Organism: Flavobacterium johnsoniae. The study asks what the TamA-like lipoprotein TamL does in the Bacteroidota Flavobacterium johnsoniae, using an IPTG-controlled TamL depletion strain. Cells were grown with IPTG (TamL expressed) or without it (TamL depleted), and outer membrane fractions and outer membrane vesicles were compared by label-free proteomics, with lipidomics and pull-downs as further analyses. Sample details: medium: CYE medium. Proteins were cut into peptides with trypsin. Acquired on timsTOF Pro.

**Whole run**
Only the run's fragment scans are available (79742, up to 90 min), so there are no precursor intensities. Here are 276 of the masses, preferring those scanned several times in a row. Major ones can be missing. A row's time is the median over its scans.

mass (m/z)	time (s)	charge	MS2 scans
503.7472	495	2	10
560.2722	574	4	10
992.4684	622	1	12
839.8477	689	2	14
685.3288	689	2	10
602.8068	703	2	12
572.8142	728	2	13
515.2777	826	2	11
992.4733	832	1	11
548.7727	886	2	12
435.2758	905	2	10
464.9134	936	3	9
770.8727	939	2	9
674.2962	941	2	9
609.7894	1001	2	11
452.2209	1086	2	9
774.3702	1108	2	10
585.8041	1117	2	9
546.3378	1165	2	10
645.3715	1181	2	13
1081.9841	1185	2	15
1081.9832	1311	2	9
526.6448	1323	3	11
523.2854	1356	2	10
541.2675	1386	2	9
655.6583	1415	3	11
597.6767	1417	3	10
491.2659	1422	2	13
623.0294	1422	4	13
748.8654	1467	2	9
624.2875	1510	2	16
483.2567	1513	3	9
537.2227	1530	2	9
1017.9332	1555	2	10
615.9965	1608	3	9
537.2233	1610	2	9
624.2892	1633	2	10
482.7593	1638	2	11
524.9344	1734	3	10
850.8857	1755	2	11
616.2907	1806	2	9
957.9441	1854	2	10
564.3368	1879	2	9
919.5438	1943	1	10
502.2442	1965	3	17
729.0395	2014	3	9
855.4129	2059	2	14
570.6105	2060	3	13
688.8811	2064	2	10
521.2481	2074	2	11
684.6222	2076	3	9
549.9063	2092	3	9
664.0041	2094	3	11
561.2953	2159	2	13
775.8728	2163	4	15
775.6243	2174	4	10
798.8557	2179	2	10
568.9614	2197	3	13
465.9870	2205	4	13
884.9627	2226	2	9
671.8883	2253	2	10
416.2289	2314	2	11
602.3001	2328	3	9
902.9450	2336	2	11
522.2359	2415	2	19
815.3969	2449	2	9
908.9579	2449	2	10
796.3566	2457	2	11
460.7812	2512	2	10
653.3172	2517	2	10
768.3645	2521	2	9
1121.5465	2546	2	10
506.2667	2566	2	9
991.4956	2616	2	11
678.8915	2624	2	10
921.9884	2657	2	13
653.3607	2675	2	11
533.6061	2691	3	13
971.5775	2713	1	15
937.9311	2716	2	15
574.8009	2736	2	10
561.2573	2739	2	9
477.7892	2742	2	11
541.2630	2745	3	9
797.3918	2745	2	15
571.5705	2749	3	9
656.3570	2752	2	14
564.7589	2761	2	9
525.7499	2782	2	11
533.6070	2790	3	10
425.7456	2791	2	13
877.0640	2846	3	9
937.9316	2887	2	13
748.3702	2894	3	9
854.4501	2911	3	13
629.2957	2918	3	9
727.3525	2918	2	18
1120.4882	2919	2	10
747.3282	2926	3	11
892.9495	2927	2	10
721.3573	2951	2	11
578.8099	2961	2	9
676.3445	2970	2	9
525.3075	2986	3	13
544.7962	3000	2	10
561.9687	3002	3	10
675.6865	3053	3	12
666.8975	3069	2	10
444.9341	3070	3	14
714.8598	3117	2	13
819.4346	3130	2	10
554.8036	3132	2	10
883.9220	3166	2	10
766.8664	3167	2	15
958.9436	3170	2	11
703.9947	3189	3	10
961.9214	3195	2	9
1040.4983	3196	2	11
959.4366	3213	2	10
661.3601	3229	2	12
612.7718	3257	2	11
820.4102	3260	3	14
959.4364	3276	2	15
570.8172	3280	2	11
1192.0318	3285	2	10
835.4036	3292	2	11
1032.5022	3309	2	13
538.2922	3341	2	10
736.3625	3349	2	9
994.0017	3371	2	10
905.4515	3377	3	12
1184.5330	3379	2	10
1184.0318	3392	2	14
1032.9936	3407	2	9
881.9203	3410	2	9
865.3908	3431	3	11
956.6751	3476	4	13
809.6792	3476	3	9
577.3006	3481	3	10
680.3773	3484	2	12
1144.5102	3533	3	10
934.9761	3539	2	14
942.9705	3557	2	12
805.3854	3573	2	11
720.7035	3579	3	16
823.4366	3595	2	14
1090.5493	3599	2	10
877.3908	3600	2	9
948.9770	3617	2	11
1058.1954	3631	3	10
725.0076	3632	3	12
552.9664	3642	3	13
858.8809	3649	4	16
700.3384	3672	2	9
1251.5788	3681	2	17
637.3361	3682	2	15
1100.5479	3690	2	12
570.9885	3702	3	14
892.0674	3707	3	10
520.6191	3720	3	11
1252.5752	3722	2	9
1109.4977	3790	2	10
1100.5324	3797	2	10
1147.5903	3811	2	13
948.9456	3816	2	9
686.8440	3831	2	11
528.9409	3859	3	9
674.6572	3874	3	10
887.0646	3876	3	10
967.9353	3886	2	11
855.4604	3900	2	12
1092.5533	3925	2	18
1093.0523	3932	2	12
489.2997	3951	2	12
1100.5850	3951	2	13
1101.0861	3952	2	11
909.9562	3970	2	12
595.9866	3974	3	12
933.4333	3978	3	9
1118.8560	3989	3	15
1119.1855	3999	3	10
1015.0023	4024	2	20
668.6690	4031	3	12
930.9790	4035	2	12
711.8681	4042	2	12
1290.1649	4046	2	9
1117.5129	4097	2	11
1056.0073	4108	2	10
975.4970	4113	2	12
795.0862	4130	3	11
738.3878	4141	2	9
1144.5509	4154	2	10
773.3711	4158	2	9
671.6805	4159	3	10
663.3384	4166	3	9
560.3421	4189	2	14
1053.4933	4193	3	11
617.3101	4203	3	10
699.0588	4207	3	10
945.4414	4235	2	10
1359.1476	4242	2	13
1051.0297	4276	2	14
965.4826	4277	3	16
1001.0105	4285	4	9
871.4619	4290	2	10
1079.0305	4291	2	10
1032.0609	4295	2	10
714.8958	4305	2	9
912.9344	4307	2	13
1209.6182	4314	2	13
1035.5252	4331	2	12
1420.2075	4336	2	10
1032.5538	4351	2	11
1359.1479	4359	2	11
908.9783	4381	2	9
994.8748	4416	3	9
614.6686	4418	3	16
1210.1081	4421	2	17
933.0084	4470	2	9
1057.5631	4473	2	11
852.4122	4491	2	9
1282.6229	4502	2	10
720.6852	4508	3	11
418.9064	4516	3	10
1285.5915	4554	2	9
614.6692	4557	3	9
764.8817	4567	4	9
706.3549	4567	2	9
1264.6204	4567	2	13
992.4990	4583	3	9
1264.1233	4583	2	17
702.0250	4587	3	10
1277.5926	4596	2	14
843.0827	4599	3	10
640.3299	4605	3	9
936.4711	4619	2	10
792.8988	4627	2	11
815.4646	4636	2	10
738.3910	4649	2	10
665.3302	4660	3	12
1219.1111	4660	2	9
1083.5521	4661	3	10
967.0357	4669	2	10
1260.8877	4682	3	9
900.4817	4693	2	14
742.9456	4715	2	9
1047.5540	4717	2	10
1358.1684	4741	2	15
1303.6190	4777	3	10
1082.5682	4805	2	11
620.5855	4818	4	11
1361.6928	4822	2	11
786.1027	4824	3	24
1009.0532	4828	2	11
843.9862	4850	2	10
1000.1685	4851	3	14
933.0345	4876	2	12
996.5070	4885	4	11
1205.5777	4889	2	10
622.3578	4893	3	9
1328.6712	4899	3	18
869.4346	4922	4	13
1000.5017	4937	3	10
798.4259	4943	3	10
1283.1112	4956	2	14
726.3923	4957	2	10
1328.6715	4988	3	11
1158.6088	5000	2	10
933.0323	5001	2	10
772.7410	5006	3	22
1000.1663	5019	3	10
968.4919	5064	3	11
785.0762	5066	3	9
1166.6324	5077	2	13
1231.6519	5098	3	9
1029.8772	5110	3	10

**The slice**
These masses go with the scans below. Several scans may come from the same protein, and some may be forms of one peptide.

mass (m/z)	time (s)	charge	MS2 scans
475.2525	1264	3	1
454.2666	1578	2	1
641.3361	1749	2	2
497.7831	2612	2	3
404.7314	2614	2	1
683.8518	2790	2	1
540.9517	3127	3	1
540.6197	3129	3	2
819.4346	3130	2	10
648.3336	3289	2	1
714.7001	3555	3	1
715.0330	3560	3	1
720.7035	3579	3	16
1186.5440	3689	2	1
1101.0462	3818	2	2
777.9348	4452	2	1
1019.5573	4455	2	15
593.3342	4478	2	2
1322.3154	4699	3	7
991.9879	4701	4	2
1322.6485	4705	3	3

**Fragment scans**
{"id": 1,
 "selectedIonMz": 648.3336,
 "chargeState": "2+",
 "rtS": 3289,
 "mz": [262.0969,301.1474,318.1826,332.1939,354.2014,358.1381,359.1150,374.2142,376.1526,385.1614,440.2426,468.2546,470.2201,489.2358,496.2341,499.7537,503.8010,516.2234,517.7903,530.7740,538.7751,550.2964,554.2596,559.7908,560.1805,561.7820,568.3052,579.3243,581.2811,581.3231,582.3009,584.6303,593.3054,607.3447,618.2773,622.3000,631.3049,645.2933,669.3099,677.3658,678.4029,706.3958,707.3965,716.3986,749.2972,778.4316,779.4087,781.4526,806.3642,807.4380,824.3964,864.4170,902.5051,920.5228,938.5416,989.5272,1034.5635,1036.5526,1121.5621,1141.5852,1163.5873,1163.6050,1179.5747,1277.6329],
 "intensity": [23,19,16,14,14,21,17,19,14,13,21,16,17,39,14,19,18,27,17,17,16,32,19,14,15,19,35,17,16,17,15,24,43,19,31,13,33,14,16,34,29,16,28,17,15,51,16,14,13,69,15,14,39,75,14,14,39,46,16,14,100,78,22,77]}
Ions assigned:
* 376.15 = y3
* 489.24 = y4
* 593.31 = b6
* 706.40 = b7
* 807.44 = b8
* 920.52 = b9
* 1034.56 = b10
* 517.79 = b10^2
* 1163.61 = b11
* 582.30 = b11^2
* 358.14 = y3-H2O
* 359.12 = y3-NH3
* 468.25 = y8-H2O^2
* 1121.56 = y10-H2O
* 561.78 = y10-NH3^2
* 1179.57 = y11-NH3
* 902.51 = b9-H2O
Plausible peptides: {"VGEGIHLTLNEN": "99%"}

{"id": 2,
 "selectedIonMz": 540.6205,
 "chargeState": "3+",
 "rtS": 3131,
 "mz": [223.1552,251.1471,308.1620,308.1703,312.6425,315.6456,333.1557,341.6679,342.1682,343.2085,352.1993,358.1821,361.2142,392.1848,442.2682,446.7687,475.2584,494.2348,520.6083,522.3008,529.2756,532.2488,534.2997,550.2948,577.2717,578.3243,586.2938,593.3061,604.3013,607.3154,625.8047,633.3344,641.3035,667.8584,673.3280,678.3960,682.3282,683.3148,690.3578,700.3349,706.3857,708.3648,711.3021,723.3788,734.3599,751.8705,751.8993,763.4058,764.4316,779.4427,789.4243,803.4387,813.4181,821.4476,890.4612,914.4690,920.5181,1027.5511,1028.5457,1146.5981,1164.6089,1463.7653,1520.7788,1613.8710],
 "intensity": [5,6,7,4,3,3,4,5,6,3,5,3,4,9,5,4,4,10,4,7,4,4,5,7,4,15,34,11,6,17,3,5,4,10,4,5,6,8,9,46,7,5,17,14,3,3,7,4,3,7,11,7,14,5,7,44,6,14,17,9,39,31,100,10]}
Compared with scan 1, this peptide measures about 324.19 Da heavier. The peaks in common include that scan's b6, b7 and b9. Moved by the same mass: scan 1's y3 to 700.33 (y6 here), y4 to 813.42 (y7 here).
Ions assigned:
* 361.21 = y3
* 475.26 = y4
* 586.29 = y5
* 700.33 = y6
* 813.42 = y7
* 914.47 = y8
* 1027.55 = y9
* 1164.61 = y10
* 667.86 = y12^2
* 1463.77 = y13
* 1520.78 = y14
* 593.31 = b6
* 706.39 = b7
* 920.52 = b9
* 723.38 = b14^2
* 343.21 = y3-H2O
* 682.33 = y6-H2O
* 683.31 = y6-NH3
* 341.67 = y6-H2O^2
* 1146.60 = y10-H2O
* 789.42 = b8-H2O
* 678.40 = a7
* 308.17 = GIH internal
* 352.20 = HLT internal
* 442.27 = LTLN internal
* 1028.55 = y9+i
Plausible peptides: {"VGEGIHLTLNE(-18.01)NSVR": "80%", "none of these": "20%"}

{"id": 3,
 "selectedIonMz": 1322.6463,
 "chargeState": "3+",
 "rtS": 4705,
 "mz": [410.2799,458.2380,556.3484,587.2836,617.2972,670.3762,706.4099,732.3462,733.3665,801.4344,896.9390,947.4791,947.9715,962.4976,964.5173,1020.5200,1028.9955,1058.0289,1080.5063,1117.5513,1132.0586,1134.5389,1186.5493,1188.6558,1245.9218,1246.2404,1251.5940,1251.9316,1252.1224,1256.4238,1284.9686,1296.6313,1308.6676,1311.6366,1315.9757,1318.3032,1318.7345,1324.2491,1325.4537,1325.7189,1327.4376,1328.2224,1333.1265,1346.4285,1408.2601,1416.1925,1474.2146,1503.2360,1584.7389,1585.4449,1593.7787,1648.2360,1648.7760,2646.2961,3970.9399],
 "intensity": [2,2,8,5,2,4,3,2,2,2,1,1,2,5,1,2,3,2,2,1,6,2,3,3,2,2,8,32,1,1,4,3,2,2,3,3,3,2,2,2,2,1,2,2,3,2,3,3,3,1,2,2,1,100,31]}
Ions assigned:
* 896.94 = y16^2
* 947.48 = y17^2
* 1029.00 = y18^2
* 1252.12 = y22^2
* 1308.67 = y23^2
* 1474.21 = y26^2
* 1648.78 = y29^2
* 1251.93 = y33^3
* 556.35 = b5
* 962.50 = b8
* 1134.54 = b10
Plausible peptides: {"LVPVFNEYGDTDIQ(+0.98)IFGYTDNTGKPEYNLTLSGQR": "50%", "LVPVFNEYGDTDIQIFGYTDNTGKPEYNLTLSGQR isolated at M+1": "25%", "LVPVFNEYGDTDIQIFGYTDNTGKPEYN(+0.98)LTLSGQR": "5%", "none of these": "20%"}

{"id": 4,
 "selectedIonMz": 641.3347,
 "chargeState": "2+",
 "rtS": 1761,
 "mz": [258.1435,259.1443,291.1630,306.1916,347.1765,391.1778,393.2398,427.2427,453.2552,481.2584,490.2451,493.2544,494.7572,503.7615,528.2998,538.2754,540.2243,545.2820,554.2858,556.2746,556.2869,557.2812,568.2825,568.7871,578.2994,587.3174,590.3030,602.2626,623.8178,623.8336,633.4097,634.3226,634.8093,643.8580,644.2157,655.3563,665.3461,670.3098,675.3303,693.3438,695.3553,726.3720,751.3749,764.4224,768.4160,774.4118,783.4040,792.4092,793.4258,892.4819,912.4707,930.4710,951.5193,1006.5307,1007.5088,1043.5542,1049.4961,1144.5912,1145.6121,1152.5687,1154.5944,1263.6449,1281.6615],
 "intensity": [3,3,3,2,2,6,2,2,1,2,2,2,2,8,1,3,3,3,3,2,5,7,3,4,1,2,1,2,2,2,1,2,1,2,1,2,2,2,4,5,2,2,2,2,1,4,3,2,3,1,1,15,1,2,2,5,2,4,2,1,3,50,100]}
Ions assigned:
* 391.18 = y3
* 490.25 = y4
* 726.37 = y6
* 783.40 = y7
* 930.47 = y8
* 1043.55 = y9
* 1144.59 = y10
* 556.29 = b5
* 693.34 = b6
* 347.18 = b6^2
* 792.41 = b7
* 503.76 = b9^2
* 568.28 = b10^2
* 258.14 = y2-H2O
* 912.47 = y8-H2O
* 481.26 = b4-H2O
* 538.28 = b5-H2O
* 675.33 = b6-H2O
* 774.41 = b7-H2O
* 494.76 = b9-H2O^2
* 665.35 = a6
* 764.42 = a7
* 1281.66 = parent
* 568.79 = b10^2+i
Plausible peptides: {"HTIFGHVVDEK": "99%"}

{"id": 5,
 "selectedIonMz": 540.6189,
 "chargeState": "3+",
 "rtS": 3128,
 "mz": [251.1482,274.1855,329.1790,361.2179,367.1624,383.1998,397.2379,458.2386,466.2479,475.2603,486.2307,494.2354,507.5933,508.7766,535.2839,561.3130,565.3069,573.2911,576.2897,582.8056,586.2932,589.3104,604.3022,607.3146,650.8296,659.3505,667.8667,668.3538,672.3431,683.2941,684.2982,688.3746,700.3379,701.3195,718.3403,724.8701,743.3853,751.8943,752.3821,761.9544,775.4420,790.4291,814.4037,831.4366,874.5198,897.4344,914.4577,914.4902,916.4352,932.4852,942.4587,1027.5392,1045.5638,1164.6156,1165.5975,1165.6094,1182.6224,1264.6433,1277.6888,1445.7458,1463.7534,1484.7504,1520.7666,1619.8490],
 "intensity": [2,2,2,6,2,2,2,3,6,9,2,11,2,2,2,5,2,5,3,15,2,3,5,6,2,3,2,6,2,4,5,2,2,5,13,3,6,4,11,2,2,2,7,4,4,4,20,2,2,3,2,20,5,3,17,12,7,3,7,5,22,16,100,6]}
Ions assigned: none
Plausible peptides: not identified

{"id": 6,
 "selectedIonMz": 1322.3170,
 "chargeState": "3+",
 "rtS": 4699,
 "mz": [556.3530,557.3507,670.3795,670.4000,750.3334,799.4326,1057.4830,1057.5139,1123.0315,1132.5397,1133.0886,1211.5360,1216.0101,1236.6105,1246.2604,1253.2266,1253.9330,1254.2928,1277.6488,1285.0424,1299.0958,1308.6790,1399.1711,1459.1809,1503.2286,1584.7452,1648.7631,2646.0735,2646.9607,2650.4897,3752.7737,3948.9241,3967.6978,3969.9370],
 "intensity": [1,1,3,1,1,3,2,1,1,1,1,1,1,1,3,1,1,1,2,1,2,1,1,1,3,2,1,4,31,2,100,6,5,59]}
Ions assigned:
* 1277.65 = y11
* 1057.51 = y19^2
* 3752.77 = y33
* 556.35 = b5
* 670.40 = b6
* 799.43 = b7
Plausible peptides: {"LVPVFNEYGDTDIQIFGYTDNTGKPEYNLTLSGQR": "60%", "none of these": "40%"}

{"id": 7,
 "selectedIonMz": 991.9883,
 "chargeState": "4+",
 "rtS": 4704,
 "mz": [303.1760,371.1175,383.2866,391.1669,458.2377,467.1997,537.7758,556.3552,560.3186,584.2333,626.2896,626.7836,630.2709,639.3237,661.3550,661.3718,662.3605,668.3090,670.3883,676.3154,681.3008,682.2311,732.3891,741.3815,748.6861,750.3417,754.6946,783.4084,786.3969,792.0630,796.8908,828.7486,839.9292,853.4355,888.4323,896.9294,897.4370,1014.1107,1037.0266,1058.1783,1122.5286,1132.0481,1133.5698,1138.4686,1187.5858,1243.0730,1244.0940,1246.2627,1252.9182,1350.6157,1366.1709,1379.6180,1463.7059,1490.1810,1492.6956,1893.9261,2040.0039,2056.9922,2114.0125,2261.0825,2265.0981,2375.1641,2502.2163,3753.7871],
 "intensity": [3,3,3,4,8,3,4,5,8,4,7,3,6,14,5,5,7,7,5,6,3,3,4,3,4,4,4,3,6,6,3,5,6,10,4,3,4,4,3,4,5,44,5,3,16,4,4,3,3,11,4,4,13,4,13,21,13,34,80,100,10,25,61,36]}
Ions assigned:
* 303.18 = y2
* 560.32 = y5
* 661.36 = y6
* 639.32 = y11^2
* 896.93 = y16^2
* 1893.93 = y17
* 2056.99 = y18
* 2114.01 = y19
* 2261.08 = y20
* 1187.59 = y21^2
* 792.06 = y21^3
* 2502.22 = y22
* 556.36 = b5
* 670.39 = b6
* 1350.62 = b12
* 1463.71 = b13
* 888.43 = y16-NH3^2
* 1122.53 = y20-NH3^2
* 458.24 = PVFN internal
* 750.34 = PVFNEY internal
* 897.44 = y16^2+i
Plausible peptides: {"LVPVFNEYGDTDIQIFGYTDNTGKPEYNLTLSGQR": "90%"}

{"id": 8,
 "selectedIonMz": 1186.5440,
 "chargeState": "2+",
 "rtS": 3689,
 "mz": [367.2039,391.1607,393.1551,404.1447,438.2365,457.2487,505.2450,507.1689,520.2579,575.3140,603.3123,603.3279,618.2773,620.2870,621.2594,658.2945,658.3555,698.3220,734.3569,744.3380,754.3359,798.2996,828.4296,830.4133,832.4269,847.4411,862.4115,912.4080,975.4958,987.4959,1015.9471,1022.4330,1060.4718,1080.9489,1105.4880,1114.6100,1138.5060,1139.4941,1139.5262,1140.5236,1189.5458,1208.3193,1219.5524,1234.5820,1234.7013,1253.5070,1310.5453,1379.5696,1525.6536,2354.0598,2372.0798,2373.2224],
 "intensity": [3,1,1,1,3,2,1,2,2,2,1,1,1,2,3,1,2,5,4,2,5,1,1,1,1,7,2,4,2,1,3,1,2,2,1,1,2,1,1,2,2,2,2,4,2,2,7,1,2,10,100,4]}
Ions assigned:
* 367.20 = y3
* 438.24 = y4
* 754.34 = y8
* 912.41 = y10
* 1138.51 = y12
* 1310.55 = y14
* 1525.65 = y16
* 1015.95 = y20^2
* 603.31 = b5
* 734.36 = b6
* 847.44 = b7
* 975.50 = b8
* 1234.58 = b11
* 1379.57 = y15-H2O
* 830.41 = b7-NH3
* 2372.08 = parent
* 391.16 = ENF internal
* 520.26 = FMIQ internal
Plausible peptides: {"VIENFMIQSGDPEGTGSGDAGYK": "99%"}

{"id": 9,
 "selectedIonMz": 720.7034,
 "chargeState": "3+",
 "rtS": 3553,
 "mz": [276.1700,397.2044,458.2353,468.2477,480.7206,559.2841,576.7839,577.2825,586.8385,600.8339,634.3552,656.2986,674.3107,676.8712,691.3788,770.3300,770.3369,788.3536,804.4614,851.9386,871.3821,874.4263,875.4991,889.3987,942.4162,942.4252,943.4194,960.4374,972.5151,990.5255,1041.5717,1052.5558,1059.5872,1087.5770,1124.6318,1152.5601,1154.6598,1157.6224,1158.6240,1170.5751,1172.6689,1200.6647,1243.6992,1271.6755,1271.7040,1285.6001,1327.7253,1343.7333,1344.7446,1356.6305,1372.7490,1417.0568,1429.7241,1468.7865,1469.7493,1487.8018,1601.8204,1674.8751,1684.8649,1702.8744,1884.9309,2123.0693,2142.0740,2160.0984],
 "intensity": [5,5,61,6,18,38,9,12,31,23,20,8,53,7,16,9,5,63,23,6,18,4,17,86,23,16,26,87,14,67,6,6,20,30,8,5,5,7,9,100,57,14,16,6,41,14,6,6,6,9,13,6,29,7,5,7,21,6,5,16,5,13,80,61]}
Ions assigned:
* 458.24 = y4
* 559.28 = y5
* 674.31 = y6
* 788.35 = y7
* 889.40 = y8
* 960.44 = y9
* 480.72 = y9^2
* 1170.58 = y11
* 1285.60 = y12
* 1356.63 = y13
* 1884.93 = y19
* 276.17 = b2
* 634.36 = b6
* 691.38 = b7
* 804.46 = b8
* 875.50 = b9
* 990.53 = b10
* 1087.58 = b11
* 1200.66 = b12
* 600.83 = b12^2
* 1271.70 = b13
* 1372.75 = b14
* 1601.82 = b16
* 1702.87 = b17
* 851.94 = b17^2
* 656.30 = y6-H2O
* 770.34 = y7-H2O
* 871.38 = y8-H2O
* 942.43 = y9-H2O
* 943.42 = y9-NH3
* 1152.56 = y11-H2O
* 576.78 = y11-H2O^2
* 577.28 = y11-NH3^2
* 972.52 = b10-H2O
* 1468.79 = b15-H2O
* 1684.86 = b17-H2O
* 1059.59 = a11
* 1172.67 = a12
* 1243.70 = a13
* 1344.74 = a14
* 1674.88 = a17
* 2160.10 = parent
Plausible peptides: {"FKTSGLGIADPIATNDTPEGR": "99%"}

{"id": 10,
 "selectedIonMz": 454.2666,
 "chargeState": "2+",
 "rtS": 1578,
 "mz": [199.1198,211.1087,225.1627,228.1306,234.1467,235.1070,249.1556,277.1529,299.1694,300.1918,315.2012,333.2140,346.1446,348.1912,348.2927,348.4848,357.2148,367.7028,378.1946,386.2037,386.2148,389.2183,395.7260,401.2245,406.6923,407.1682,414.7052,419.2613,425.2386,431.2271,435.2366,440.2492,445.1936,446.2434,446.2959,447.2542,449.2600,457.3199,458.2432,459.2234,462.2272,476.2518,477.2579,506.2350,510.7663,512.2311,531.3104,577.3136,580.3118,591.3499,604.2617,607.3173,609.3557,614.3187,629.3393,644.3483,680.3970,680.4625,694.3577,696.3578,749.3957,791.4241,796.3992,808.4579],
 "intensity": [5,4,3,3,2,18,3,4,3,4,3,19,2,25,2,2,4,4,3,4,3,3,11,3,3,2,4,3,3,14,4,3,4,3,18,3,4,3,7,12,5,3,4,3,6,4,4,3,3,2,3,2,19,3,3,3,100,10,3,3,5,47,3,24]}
Ions assigned:
* 234.15 = y2
* 333.21 = y3
* 446.30 = y4
* 609.36 = y5
* 680.40 = y6
* 808.46 = y7
* 228.13 = b2
* 299.17 = b3
* 462.23 = b4
* 315.20 = y3-H2O
* 591.35 = y5-H2O
* 791.42 = y7-NH3
* 395.73 = y7-H2O^2
* 211.11 = b2-NH3
* 235.11 = AY internal
* 277.15 = YL internal
* 300.19 = LVS internal
* 348.19 = AYL internal
* 476.25 = QAYL internal
Plausible peptides: {"VQAYLVSK": "99%"}

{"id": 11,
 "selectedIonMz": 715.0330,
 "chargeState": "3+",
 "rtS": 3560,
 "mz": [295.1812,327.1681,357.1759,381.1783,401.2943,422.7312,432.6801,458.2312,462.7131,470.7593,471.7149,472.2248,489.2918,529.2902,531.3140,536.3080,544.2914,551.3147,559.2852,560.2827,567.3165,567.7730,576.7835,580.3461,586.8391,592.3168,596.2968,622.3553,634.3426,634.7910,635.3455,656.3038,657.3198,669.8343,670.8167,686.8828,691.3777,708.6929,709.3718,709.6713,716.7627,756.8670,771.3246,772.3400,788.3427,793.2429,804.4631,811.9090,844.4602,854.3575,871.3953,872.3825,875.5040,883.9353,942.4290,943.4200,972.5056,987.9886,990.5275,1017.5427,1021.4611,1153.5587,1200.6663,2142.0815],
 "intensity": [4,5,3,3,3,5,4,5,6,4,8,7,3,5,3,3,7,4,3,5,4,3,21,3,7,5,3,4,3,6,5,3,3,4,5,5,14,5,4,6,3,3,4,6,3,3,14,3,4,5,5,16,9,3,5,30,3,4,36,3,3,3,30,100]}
Ions assigned:
* 458.23 = y4
* 559.29 = y5
* 771.32 = y7
* 872.38 = y8
* 943.42 = y9
* 1153.56 = y11
* 634.79 = y12^2
* 811.91 = y16^2
* 883.94 = y18^2
* 691.38 = b7
* 804.46 = b8
* 875.50 = b9
* 990.53 = b10
* 544.29 = b11^2
* 1200.67 = b12
* 686.88 = b14^2
* 656.30 = y6-H2O
* 854.36 = y8-H2O
* 972.51 = b10-H2O
* 592.32 = b12-NH3^2
* 357.18 = GIAD internal
Plausible peptides: {"FKTSGLGIADPIATN(-17.03)DTPEGR": "40%", "none of these": "60%"}

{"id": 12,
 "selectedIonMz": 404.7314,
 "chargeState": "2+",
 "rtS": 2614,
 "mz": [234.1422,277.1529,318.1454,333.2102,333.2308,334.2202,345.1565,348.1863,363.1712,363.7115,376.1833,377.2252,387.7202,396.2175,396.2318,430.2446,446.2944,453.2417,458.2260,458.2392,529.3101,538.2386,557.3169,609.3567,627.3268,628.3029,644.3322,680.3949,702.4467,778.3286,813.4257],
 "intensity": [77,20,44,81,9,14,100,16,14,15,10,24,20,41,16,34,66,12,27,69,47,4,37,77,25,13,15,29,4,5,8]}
Compared with scan 10, the neutral mass is about 99.07 Da lighter. Shared peaks include scan 10's y2, y3, y4, y5 and y6.
Ions assigned:
* 234.14 = y2
* 333.21 = y3
* 446.29 = y4
* 609.36 = y5
* 680.39 = y6
* 345.16 = b3-H2O
* 458.24 = b4-H2O
* 644.33 = b6-H2O
* 396.22 = parent-NH3^2
* 277.15 = YL internal
Plausible peptides: {"QAYLVSK": "99%"}

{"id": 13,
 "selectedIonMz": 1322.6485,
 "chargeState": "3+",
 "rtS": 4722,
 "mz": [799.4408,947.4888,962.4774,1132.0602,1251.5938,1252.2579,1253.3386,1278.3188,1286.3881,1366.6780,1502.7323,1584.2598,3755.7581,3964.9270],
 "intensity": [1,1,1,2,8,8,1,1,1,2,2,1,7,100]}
Ions assigned:
* 1251.59 = y22^2
* 799.44 = b7
* 3964.93 = parent
Plausible peptides: {"LVPVFNEYGDTDIQIFGYTDNTGKPEYNLTLSGQR isolated at M+1": "25%", "LVPVFNEYGDTDIQIFGYTDNTGKPEYN(+0.98)LTLSGQR": "10%", "LVPVFNEYGDTDIQIFGYTDN(+0.98)TGKPEYNLTLSGQR": "10%", "LVPVFNEYGDTDIQIFGYTDNTGKPEYNLTLSGQ(+0.98)R": "5%", "none of these": "50%"}

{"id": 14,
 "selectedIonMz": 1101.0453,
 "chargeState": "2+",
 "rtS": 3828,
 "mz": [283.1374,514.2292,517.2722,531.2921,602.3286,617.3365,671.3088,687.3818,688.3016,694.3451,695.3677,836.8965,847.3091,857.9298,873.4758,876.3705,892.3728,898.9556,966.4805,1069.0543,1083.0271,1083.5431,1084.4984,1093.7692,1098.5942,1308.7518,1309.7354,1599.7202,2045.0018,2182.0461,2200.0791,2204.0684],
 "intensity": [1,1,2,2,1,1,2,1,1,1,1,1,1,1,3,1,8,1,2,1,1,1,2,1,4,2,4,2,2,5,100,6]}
Ions assigned: none
Plausible peptides: unidentified
Some peaks fit a peptide that may have been co-isolated: GVITDSDGM(+15.99)PLPGASVAVQGGQK [z=2] - y5 517.27, y7 687.38, y9 873.48, b9 892.37, y12 1098.59

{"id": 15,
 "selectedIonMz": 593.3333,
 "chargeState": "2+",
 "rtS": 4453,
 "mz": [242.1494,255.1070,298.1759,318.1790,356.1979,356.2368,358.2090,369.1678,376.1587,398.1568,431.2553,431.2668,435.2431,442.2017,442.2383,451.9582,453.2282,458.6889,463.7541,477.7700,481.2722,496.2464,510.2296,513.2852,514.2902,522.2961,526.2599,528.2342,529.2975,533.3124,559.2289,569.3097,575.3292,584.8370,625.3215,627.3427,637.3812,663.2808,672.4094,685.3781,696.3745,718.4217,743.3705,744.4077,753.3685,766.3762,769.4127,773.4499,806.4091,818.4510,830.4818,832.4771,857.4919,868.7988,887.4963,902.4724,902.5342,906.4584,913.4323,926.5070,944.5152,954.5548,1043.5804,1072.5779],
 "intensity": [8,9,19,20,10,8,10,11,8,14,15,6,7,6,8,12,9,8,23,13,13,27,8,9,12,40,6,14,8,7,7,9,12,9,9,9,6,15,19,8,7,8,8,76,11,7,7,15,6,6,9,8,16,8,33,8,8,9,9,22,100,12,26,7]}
Ions assigned:
* 318.18 = y3
* 431.27 = y4
* 672.41 = y7
* 773.45 = y8
* 830.48 = y9
* 887.50 = y10
* 944.52 = y11
* 1043.58 = y12
* 522.30 = y12^2
* 242.15 = b3
* 356.20 = b5
* 435.24 = y10-H2O^2
* 926.51 = y11-H2O
* 463.75 = y11-H2O^2
* 513.29 = y12-H2O^2
* 496.25 = b7-H2O
Plausible peptides: {"AAVGGGTGALIGNK": "99%"}

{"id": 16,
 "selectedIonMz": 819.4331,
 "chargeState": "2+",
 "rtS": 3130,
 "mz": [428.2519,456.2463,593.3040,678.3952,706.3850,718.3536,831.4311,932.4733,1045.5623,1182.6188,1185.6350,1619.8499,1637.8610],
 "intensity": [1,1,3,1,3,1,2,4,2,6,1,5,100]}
Relative to scan 1, the neutral mass is about 342.20 Da heavier. Recurring here: that scan's b6 and b7. Moved by the same mass: scan 1's y3 to 718.35 (y6 here), y4 to 831.43 (y7 here).
Ions assigned:
* 718.35 = y6
* 831.43 = y7
* 932.47 = y8
* 1045.56 = y9
* 1182.62 = y10
* 456.25 = b5
* 593.30 = b6
* 706.39 = b7
* 428.25 = a5
* 678.40 = a7
* 1637.86 = parent
Plausible peptides: {"VGEGIHLTLNENSVR": "90%"}

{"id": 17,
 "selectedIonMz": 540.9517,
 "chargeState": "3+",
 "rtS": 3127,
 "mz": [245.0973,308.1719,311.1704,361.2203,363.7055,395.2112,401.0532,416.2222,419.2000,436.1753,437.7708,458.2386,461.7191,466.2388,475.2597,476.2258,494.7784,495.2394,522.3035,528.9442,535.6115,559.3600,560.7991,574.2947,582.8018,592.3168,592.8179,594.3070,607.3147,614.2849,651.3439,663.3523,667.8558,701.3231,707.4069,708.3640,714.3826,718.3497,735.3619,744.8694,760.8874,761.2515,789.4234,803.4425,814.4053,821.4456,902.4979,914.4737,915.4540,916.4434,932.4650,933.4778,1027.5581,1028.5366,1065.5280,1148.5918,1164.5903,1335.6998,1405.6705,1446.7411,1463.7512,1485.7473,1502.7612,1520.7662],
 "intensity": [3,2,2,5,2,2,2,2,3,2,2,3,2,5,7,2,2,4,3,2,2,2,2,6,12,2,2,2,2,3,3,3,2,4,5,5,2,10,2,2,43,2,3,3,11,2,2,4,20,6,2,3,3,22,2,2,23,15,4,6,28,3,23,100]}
Ions assigned: none
Plausible peptides: none found

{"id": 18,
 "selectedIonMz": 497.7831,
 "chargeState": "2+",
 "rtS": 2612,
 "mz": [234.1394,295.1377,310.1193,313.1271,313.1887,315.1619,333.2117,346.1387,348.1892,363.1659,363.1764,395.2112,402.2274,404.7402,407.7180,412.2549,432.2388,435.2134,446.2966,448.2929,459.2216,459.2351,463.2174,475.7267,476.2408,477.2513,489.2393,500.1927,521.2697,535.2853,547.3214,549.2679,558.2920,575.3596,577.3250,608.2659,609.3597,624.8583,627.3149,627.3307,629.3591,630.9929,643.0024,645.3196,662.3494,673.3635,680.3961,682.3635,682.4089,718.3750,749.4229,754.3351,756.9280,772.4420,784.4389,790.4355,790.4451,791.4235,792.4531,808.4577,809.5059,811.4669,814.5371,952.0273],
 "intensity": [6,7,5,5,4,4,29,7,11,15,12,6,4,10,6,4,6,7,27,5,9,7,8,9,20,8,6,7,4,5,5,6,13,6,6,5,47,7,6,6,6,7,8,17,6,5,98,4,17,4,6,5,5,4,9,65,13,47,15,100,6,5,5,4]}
Against scan 10, this peptide measures about 87.03 Da heavier. Recurring here: that scan's y3, y4, y5, y6 and y7. Shifted by that mass: scan 10's b2 to 315.16 (b3 here), b4 to 549.27 (b5 here).
Ions assigned:
* 333.21 = y3
* 446.30 = y4
* 609.36 = y5
* 680.40 = y6
* 808.46 = y7
* 315.16 = b3
* 549.27 = b5
* 662.35 = b6
* 790.45 = y7-H2O
* 791.42 = y7-NH3
* 645.32 = b6-NH3
* 521.27 = a5
* 348.19 = AYL internal
* 363.17 = QAY internal
Plausible peptides: {"SVQAYLVSK": "99%"}

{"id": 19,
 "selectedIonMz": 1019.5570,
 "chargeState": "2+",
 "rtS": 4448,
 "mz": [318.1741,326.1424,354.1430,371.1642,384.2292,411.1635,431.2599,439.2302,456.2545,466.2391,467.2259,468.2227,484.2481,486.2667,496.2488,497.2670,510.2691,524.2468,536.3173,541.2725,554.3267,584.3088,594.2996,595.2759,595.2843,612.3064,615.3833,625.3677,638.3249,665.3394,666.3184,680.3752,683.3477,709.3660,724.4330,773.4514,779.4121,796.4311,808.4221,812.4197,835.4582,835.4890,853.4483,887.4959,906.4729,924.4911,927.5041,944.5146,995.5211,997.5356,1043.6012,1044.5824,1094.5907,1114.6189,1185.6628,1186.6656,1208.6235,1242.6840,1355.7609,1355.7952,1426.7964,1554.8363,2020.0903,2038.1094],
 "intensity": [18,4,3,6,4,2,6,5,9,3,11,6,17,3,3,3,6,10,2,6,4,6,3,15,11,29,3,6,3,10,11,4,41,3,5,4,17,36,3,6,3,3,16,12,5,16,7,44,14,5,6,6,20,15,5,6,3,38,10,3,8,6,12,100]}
Compared with scan 15, this peptide measures about 852.45 Da heavier. Shared peaks include that scan's y3, y4, y8, y10, y11 and y12. Shifted by that mass: scan 15's b3 to 1094.59 (b14 here), b5 to 1208.62 (b16 here).
Ions assigned:
* 318.17 = y3
* 431.26 = y4
* 615.38 = y6
* 773.45 = y8
* 887.50 = y10
* 944.51 = y11
* 1043.60 = y12
* 1114.62 = y13
* 1185.66 = y14
* 1242.68 = y15
* 1355.76 = y16
* 1426.80 = y17
* 1554.84 = y19
* 371.16 = b5
* 484.25 = b6
* 541.27 = b7
* 612.31 = b8
* 683.35 = b9
* 796.43 = b10
* 853.45 = b11
* 924.49 = b12
* 995.52 = b13
* 1094.59 = b14
* 1208.62 = b16
* 927.50 = y11-NH3
* 354.14 = b5-NH3
* 466.24 = b6-H2O
* 467.23 = b6-NH3
* 524.25 = b7-NH3
* 594.30 = b8-H2O
* 595.28 = b8-NH3
* 665.34 = b9-H2O
* 666.32 = b9-NH3
* 779.41 = b10-NH3
* 835.46 = b11-H2O
* 906.47 = b12-H2O
* 456.25 = a6
* 2038.11 = parent
* 1186.67 = y14+i
Plausible peptides: {"GGNAALGAAIGAAVGGGTGALIGNK": "99%"}

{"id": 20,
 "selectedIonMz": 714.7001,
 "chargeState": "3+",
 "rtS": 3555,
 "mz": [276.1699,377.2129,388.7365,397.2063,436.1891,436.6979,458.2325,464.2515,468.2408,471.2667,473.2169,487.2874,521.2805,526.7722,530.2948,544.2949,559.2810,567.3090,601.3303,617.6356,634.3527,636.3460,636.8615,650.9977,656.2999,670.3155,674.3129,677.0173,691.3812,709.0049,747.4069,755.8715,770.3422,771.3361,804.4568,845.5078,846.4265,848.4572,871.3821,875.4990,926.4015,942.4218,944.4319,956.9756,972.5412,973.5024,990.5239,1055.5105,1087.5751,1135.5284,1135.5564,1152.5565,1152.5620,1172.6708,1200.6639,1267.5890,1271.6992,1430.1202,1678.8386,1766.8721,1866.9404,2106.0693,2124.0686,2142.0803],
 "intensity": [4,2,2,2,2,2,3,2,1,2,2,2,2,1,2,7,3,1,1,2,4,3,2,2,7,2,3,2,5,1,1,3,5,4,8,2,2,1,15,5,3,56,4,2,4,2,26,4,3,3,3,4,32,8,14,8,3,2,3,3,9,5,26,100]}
Ions assigned:
* 458.23 = y4
* 559.28 = y5
* 656.30 = y6
* 770.34 = y7
* 871.38 = y8
* 942.42 = y9
* 1055.51 = y10
* 1152.56 = y11
* 1267.59 = y12
* 1678.84 = y17
* 1866.94 = y19
* 276.17 = b2
* 377.21 = b3
* 464.25 = b4
* 521.28 = b5
* 634.35 = b6
* 691.38 = b7
* 804.46 = b8
* 875.50 = b9
* 990.52 = b10
* 1087.58 = b11
* 544.29 = b11^2
* 1200.66 = b12
* 1271.70 = b13
* 636.35 = b13^2
* 1135.53 = y11-NH3
* 973.50 = b10-NH3
* 1172.67 = a12
* 2142.08 = parent
* 397.21 = IADP internal
Plausible peptides: {"FKTSGLGIADPIATND(-18.01)TPEGR": "50%", "FKTSGLGIADPIAT(-18.01)NDTPEGR": "35%", "none of these": "15%"}
Too few site-determining ions to place the modification firmly.

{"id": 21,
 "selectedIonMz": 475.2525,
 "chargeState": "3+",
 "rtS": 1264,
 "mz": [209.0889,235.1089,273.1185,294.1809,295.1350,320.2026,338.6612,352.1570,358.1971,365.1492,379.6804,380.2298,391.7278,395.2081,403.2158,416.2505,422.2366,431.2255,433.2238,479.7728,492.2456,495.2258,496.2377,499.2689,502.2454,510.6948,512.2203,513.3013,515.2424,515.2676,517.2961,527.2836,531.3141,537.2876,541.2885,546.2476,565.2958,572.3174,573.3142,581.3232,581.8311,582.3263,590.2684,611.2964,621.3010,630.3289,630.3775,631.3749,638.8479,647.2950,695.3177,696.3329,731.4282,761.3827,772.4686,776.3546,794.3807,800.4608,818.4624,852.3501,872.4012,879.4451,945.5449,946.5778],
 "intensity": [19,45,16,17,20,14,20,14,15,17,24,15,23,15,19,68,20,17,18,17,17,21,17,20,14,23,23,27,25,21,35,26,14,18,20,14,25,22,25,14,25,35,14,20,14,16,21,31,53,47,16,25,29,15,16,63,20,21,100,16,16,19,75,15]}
Ions assigned:
* 416.25 = y4
* 517.30 = y5
* 630.38 = y6
* 731.43 = y7
* 818.46 = y8
* 581.32 = y11^2
* 638.85 = y12^2
* 794.38 = b7
* 800.46 = y8-H2O
* 572.32 = y11-H2O^2
* 295.14 = b5-NH3^2
* 776.35 = b7-H2O
* 496.24 = b9-NH3^2
* 630.33 = b12-H2O^2
* 235.11 = a2
* 403.22 = STLT internal
* 431.23 = TNKS internal
Plausible peptides: {"FDTNKSTLTPTAK": "99%"}

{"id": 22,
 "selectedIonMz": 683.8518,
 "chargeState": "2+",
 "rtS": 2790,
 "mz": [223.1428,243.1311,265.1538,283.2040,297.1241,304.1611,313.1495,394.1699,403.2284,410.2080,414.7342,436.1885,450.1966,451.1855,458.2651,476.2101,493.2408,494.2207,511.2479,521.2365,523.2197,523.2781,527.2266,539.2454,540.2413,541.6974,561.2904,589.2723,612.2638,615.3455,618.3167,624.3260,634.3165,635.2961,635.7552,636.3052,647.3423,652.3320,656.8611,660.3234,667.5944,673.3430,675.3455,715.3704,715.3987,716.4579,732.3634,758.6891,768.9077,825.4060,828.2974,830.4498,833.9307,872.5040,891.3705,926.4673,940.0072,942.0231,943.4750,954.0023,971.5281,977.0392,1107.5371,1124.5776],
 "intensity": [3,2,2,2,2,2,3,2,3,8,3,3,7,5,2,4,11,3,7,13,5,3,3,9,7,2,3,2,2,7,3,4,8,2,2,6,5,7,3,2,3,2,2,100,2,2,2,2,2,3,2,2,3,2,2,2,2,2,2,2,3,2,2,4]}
Ions assigned:
* 304.16 = y2
* 403.23 = y3
* 561.29 = y5
* 618.32 = y6
* 715.37 = y7
* 414.73 = y8^2
* 1124.58 = y11
* 243.13 = b2
* 539.25 = b5
* 652.33 = b6
* 1107.54 = y11-NH3
* 450.20 = b4-H2O
* 451.19 = b4-NH3
* 521.24 = b5-H2O
* 634.32 = b6-H2O
* 635.30 = b6-NH3
* 732.36 = b7-NH3
* 511.25 = a5
* 675.35 = parent-NH3^2
* 313.15 = PGAS internal
Plausible peptides: {"EID(-18.01)QALPGASVER": "85%", "none of these": "15%"}

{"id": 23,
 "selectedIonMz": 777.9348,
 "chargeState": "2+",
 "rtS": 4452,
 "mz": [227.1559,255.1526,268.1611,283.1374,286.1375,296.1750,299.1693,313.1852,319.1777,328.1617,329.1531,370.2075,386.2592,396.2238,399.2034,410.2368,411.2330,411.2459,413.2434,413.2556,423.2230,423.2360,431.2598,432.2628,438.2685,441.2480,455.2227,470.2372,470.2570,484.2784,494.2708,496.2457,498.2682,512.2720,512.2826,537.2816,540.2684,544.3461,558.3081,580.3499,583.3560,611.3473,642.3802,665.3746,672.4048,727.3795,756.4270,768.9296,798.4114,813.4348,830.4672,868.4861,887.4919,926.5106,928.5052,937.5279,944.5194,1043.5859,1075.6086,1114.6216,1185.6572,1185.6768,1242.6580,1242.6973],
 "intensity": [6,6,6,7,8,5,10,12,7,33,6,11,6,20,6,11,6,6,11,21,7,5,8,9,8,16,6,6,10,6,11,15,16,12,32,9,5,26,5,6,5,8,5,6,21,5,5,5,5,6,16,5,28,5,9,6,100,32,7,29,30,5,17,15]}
Against scan 15, this peptide measures about 369.20 Da heavier. Recurring here: scan 15's y4, y7, y9, y10, y11 and y12. Shifted by that mass: that scan's b3 to 611.35 (b8 here).
Ions assigned:
* 431.26 = y4
* 544.35 = y5
* 672.40 = y7
* 830.47 = y9
* 887.49 = y10
* 944.52 = y11
* 1043.59 = y12
* 1114.62 = y13
* 1185.66 = y14
* 1242.70 = y15
* 313.19 = b4
* 370.21 = b5
* 441.25 = b6
* 512.28 = b7
* 611.35 = b8
* 756.43 = y8-NH3
* 813.43 = y9-NH3
* 926.51 = y11-H2O
* 423.24 = b6-H2O
* 494.27 = b7-H2O
* 583.36 = a8
* 768.93 = parent-H2O^2
* 299.17 = GAAV internal
Plausible peptides: {"GAAIGAAVGGGTGALIGNK": "99%"}

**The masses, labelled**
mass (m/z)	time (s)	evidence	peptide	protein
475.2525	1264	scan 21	FDTNKSTLTPTAK	OmpA/MotB domain protein (A5FNC8)
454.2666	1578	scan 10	VQAYLVSK	OmpA/MotB domain protein (A5FNC8)
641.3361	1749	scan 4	HTIFGHVVDEK	ppiA
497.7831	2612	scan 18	SVQAYLVSK	OmpA/MotB domain protein (A5FNC8)
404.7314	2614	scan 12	QAYLVSK	OmpA/MotB domain protein (A5FNC8)
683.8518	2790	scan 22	EID(-18.01)QALPGASVER	OmpA/MotB domain protein (A5FNC8)
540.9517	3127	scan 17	no label	-
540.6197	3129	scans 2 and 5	VGEGIHLTLNE(-18.01)NSVR (uncertain)	OmpA/MotB domain protein (A5FNC8), if the peptide is right
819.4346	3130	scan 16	VGEGIHLTLNENSVR	OmpA/MotB domain protein (A5FNC8)
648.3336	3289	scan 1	VGEGIHLTLNEN	OmpA/MotB domain protein (A5FNC8)
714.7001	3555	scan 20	FKTSGLGIADPIATND(-18.01)TPEGR (site uncertain)	OmpA/MotB domain protein (A5FNC8)
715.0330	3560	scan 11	FKTSGLGIADPIATN(-17.03)DTPEGR (only a guess)	OmpA/MotB domain protein (A5FNC8), if the peptide is right
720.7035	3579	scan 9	FKTSGLGIADPIATNDTPEGR	OmpA/MotB domain protein (A5FNC8)
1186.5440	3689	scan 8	VIENFMIQSGDPEGTGSGDAGYK	ppiA
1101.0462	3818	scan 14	no label	-
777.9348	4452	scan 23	GAAIGAAVGGGTGALIGNK	OmpA/MotB domain protein (A5FNC8)
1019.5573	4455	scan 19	GGNAALGAAIGAAVGGGTGALIGNK	OmpA/MotB domain protein (A5FNC8)
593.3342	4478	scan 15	AAVGGGTGALIGNK	OmpA/MotB domain protein (A5FNC8)
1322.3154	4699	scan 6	LVPVFNEYGDTDIQIFGYTDNTGKPEYNLTLSGQR (uncertain)	OmpA/MotB domain protein (A5FNC8), if the peptide is right
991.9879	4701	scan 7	LVPVFNEYGDTDIQIFGYTDNTGKPEYNLTLSGQR	OmpA/MotB domain protein (A5FNC8)
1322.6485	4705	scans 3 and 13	LVPVFNEYGDTDIQ(+0.98)IFGYTDNTGKPEYNLTLSGQR (only a guess)	OmpA/MotB domain protein (A5FNC8), if the peptide is right

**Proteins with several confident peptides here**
- Scans 1, 7, 9, 10, 12, 15, 16, 18, 19, 20, 21, 22 and 23: 12 peptides of OmpA/MotB domain protein (Fjoh_0258, A5FNC8). These scans cover residues 56-80, 87-127, 133-167, 170-178 and 185-205 of its 231 residues. Scans 2, 3, 6, 11 and 13 may belong here too.
- Scans 4 and 8: 2 peptides of peptidylprolyl isomerase (ppiA, Q8KRN3). These scans cover residues 85-107 and 151-161 of its 357 residues.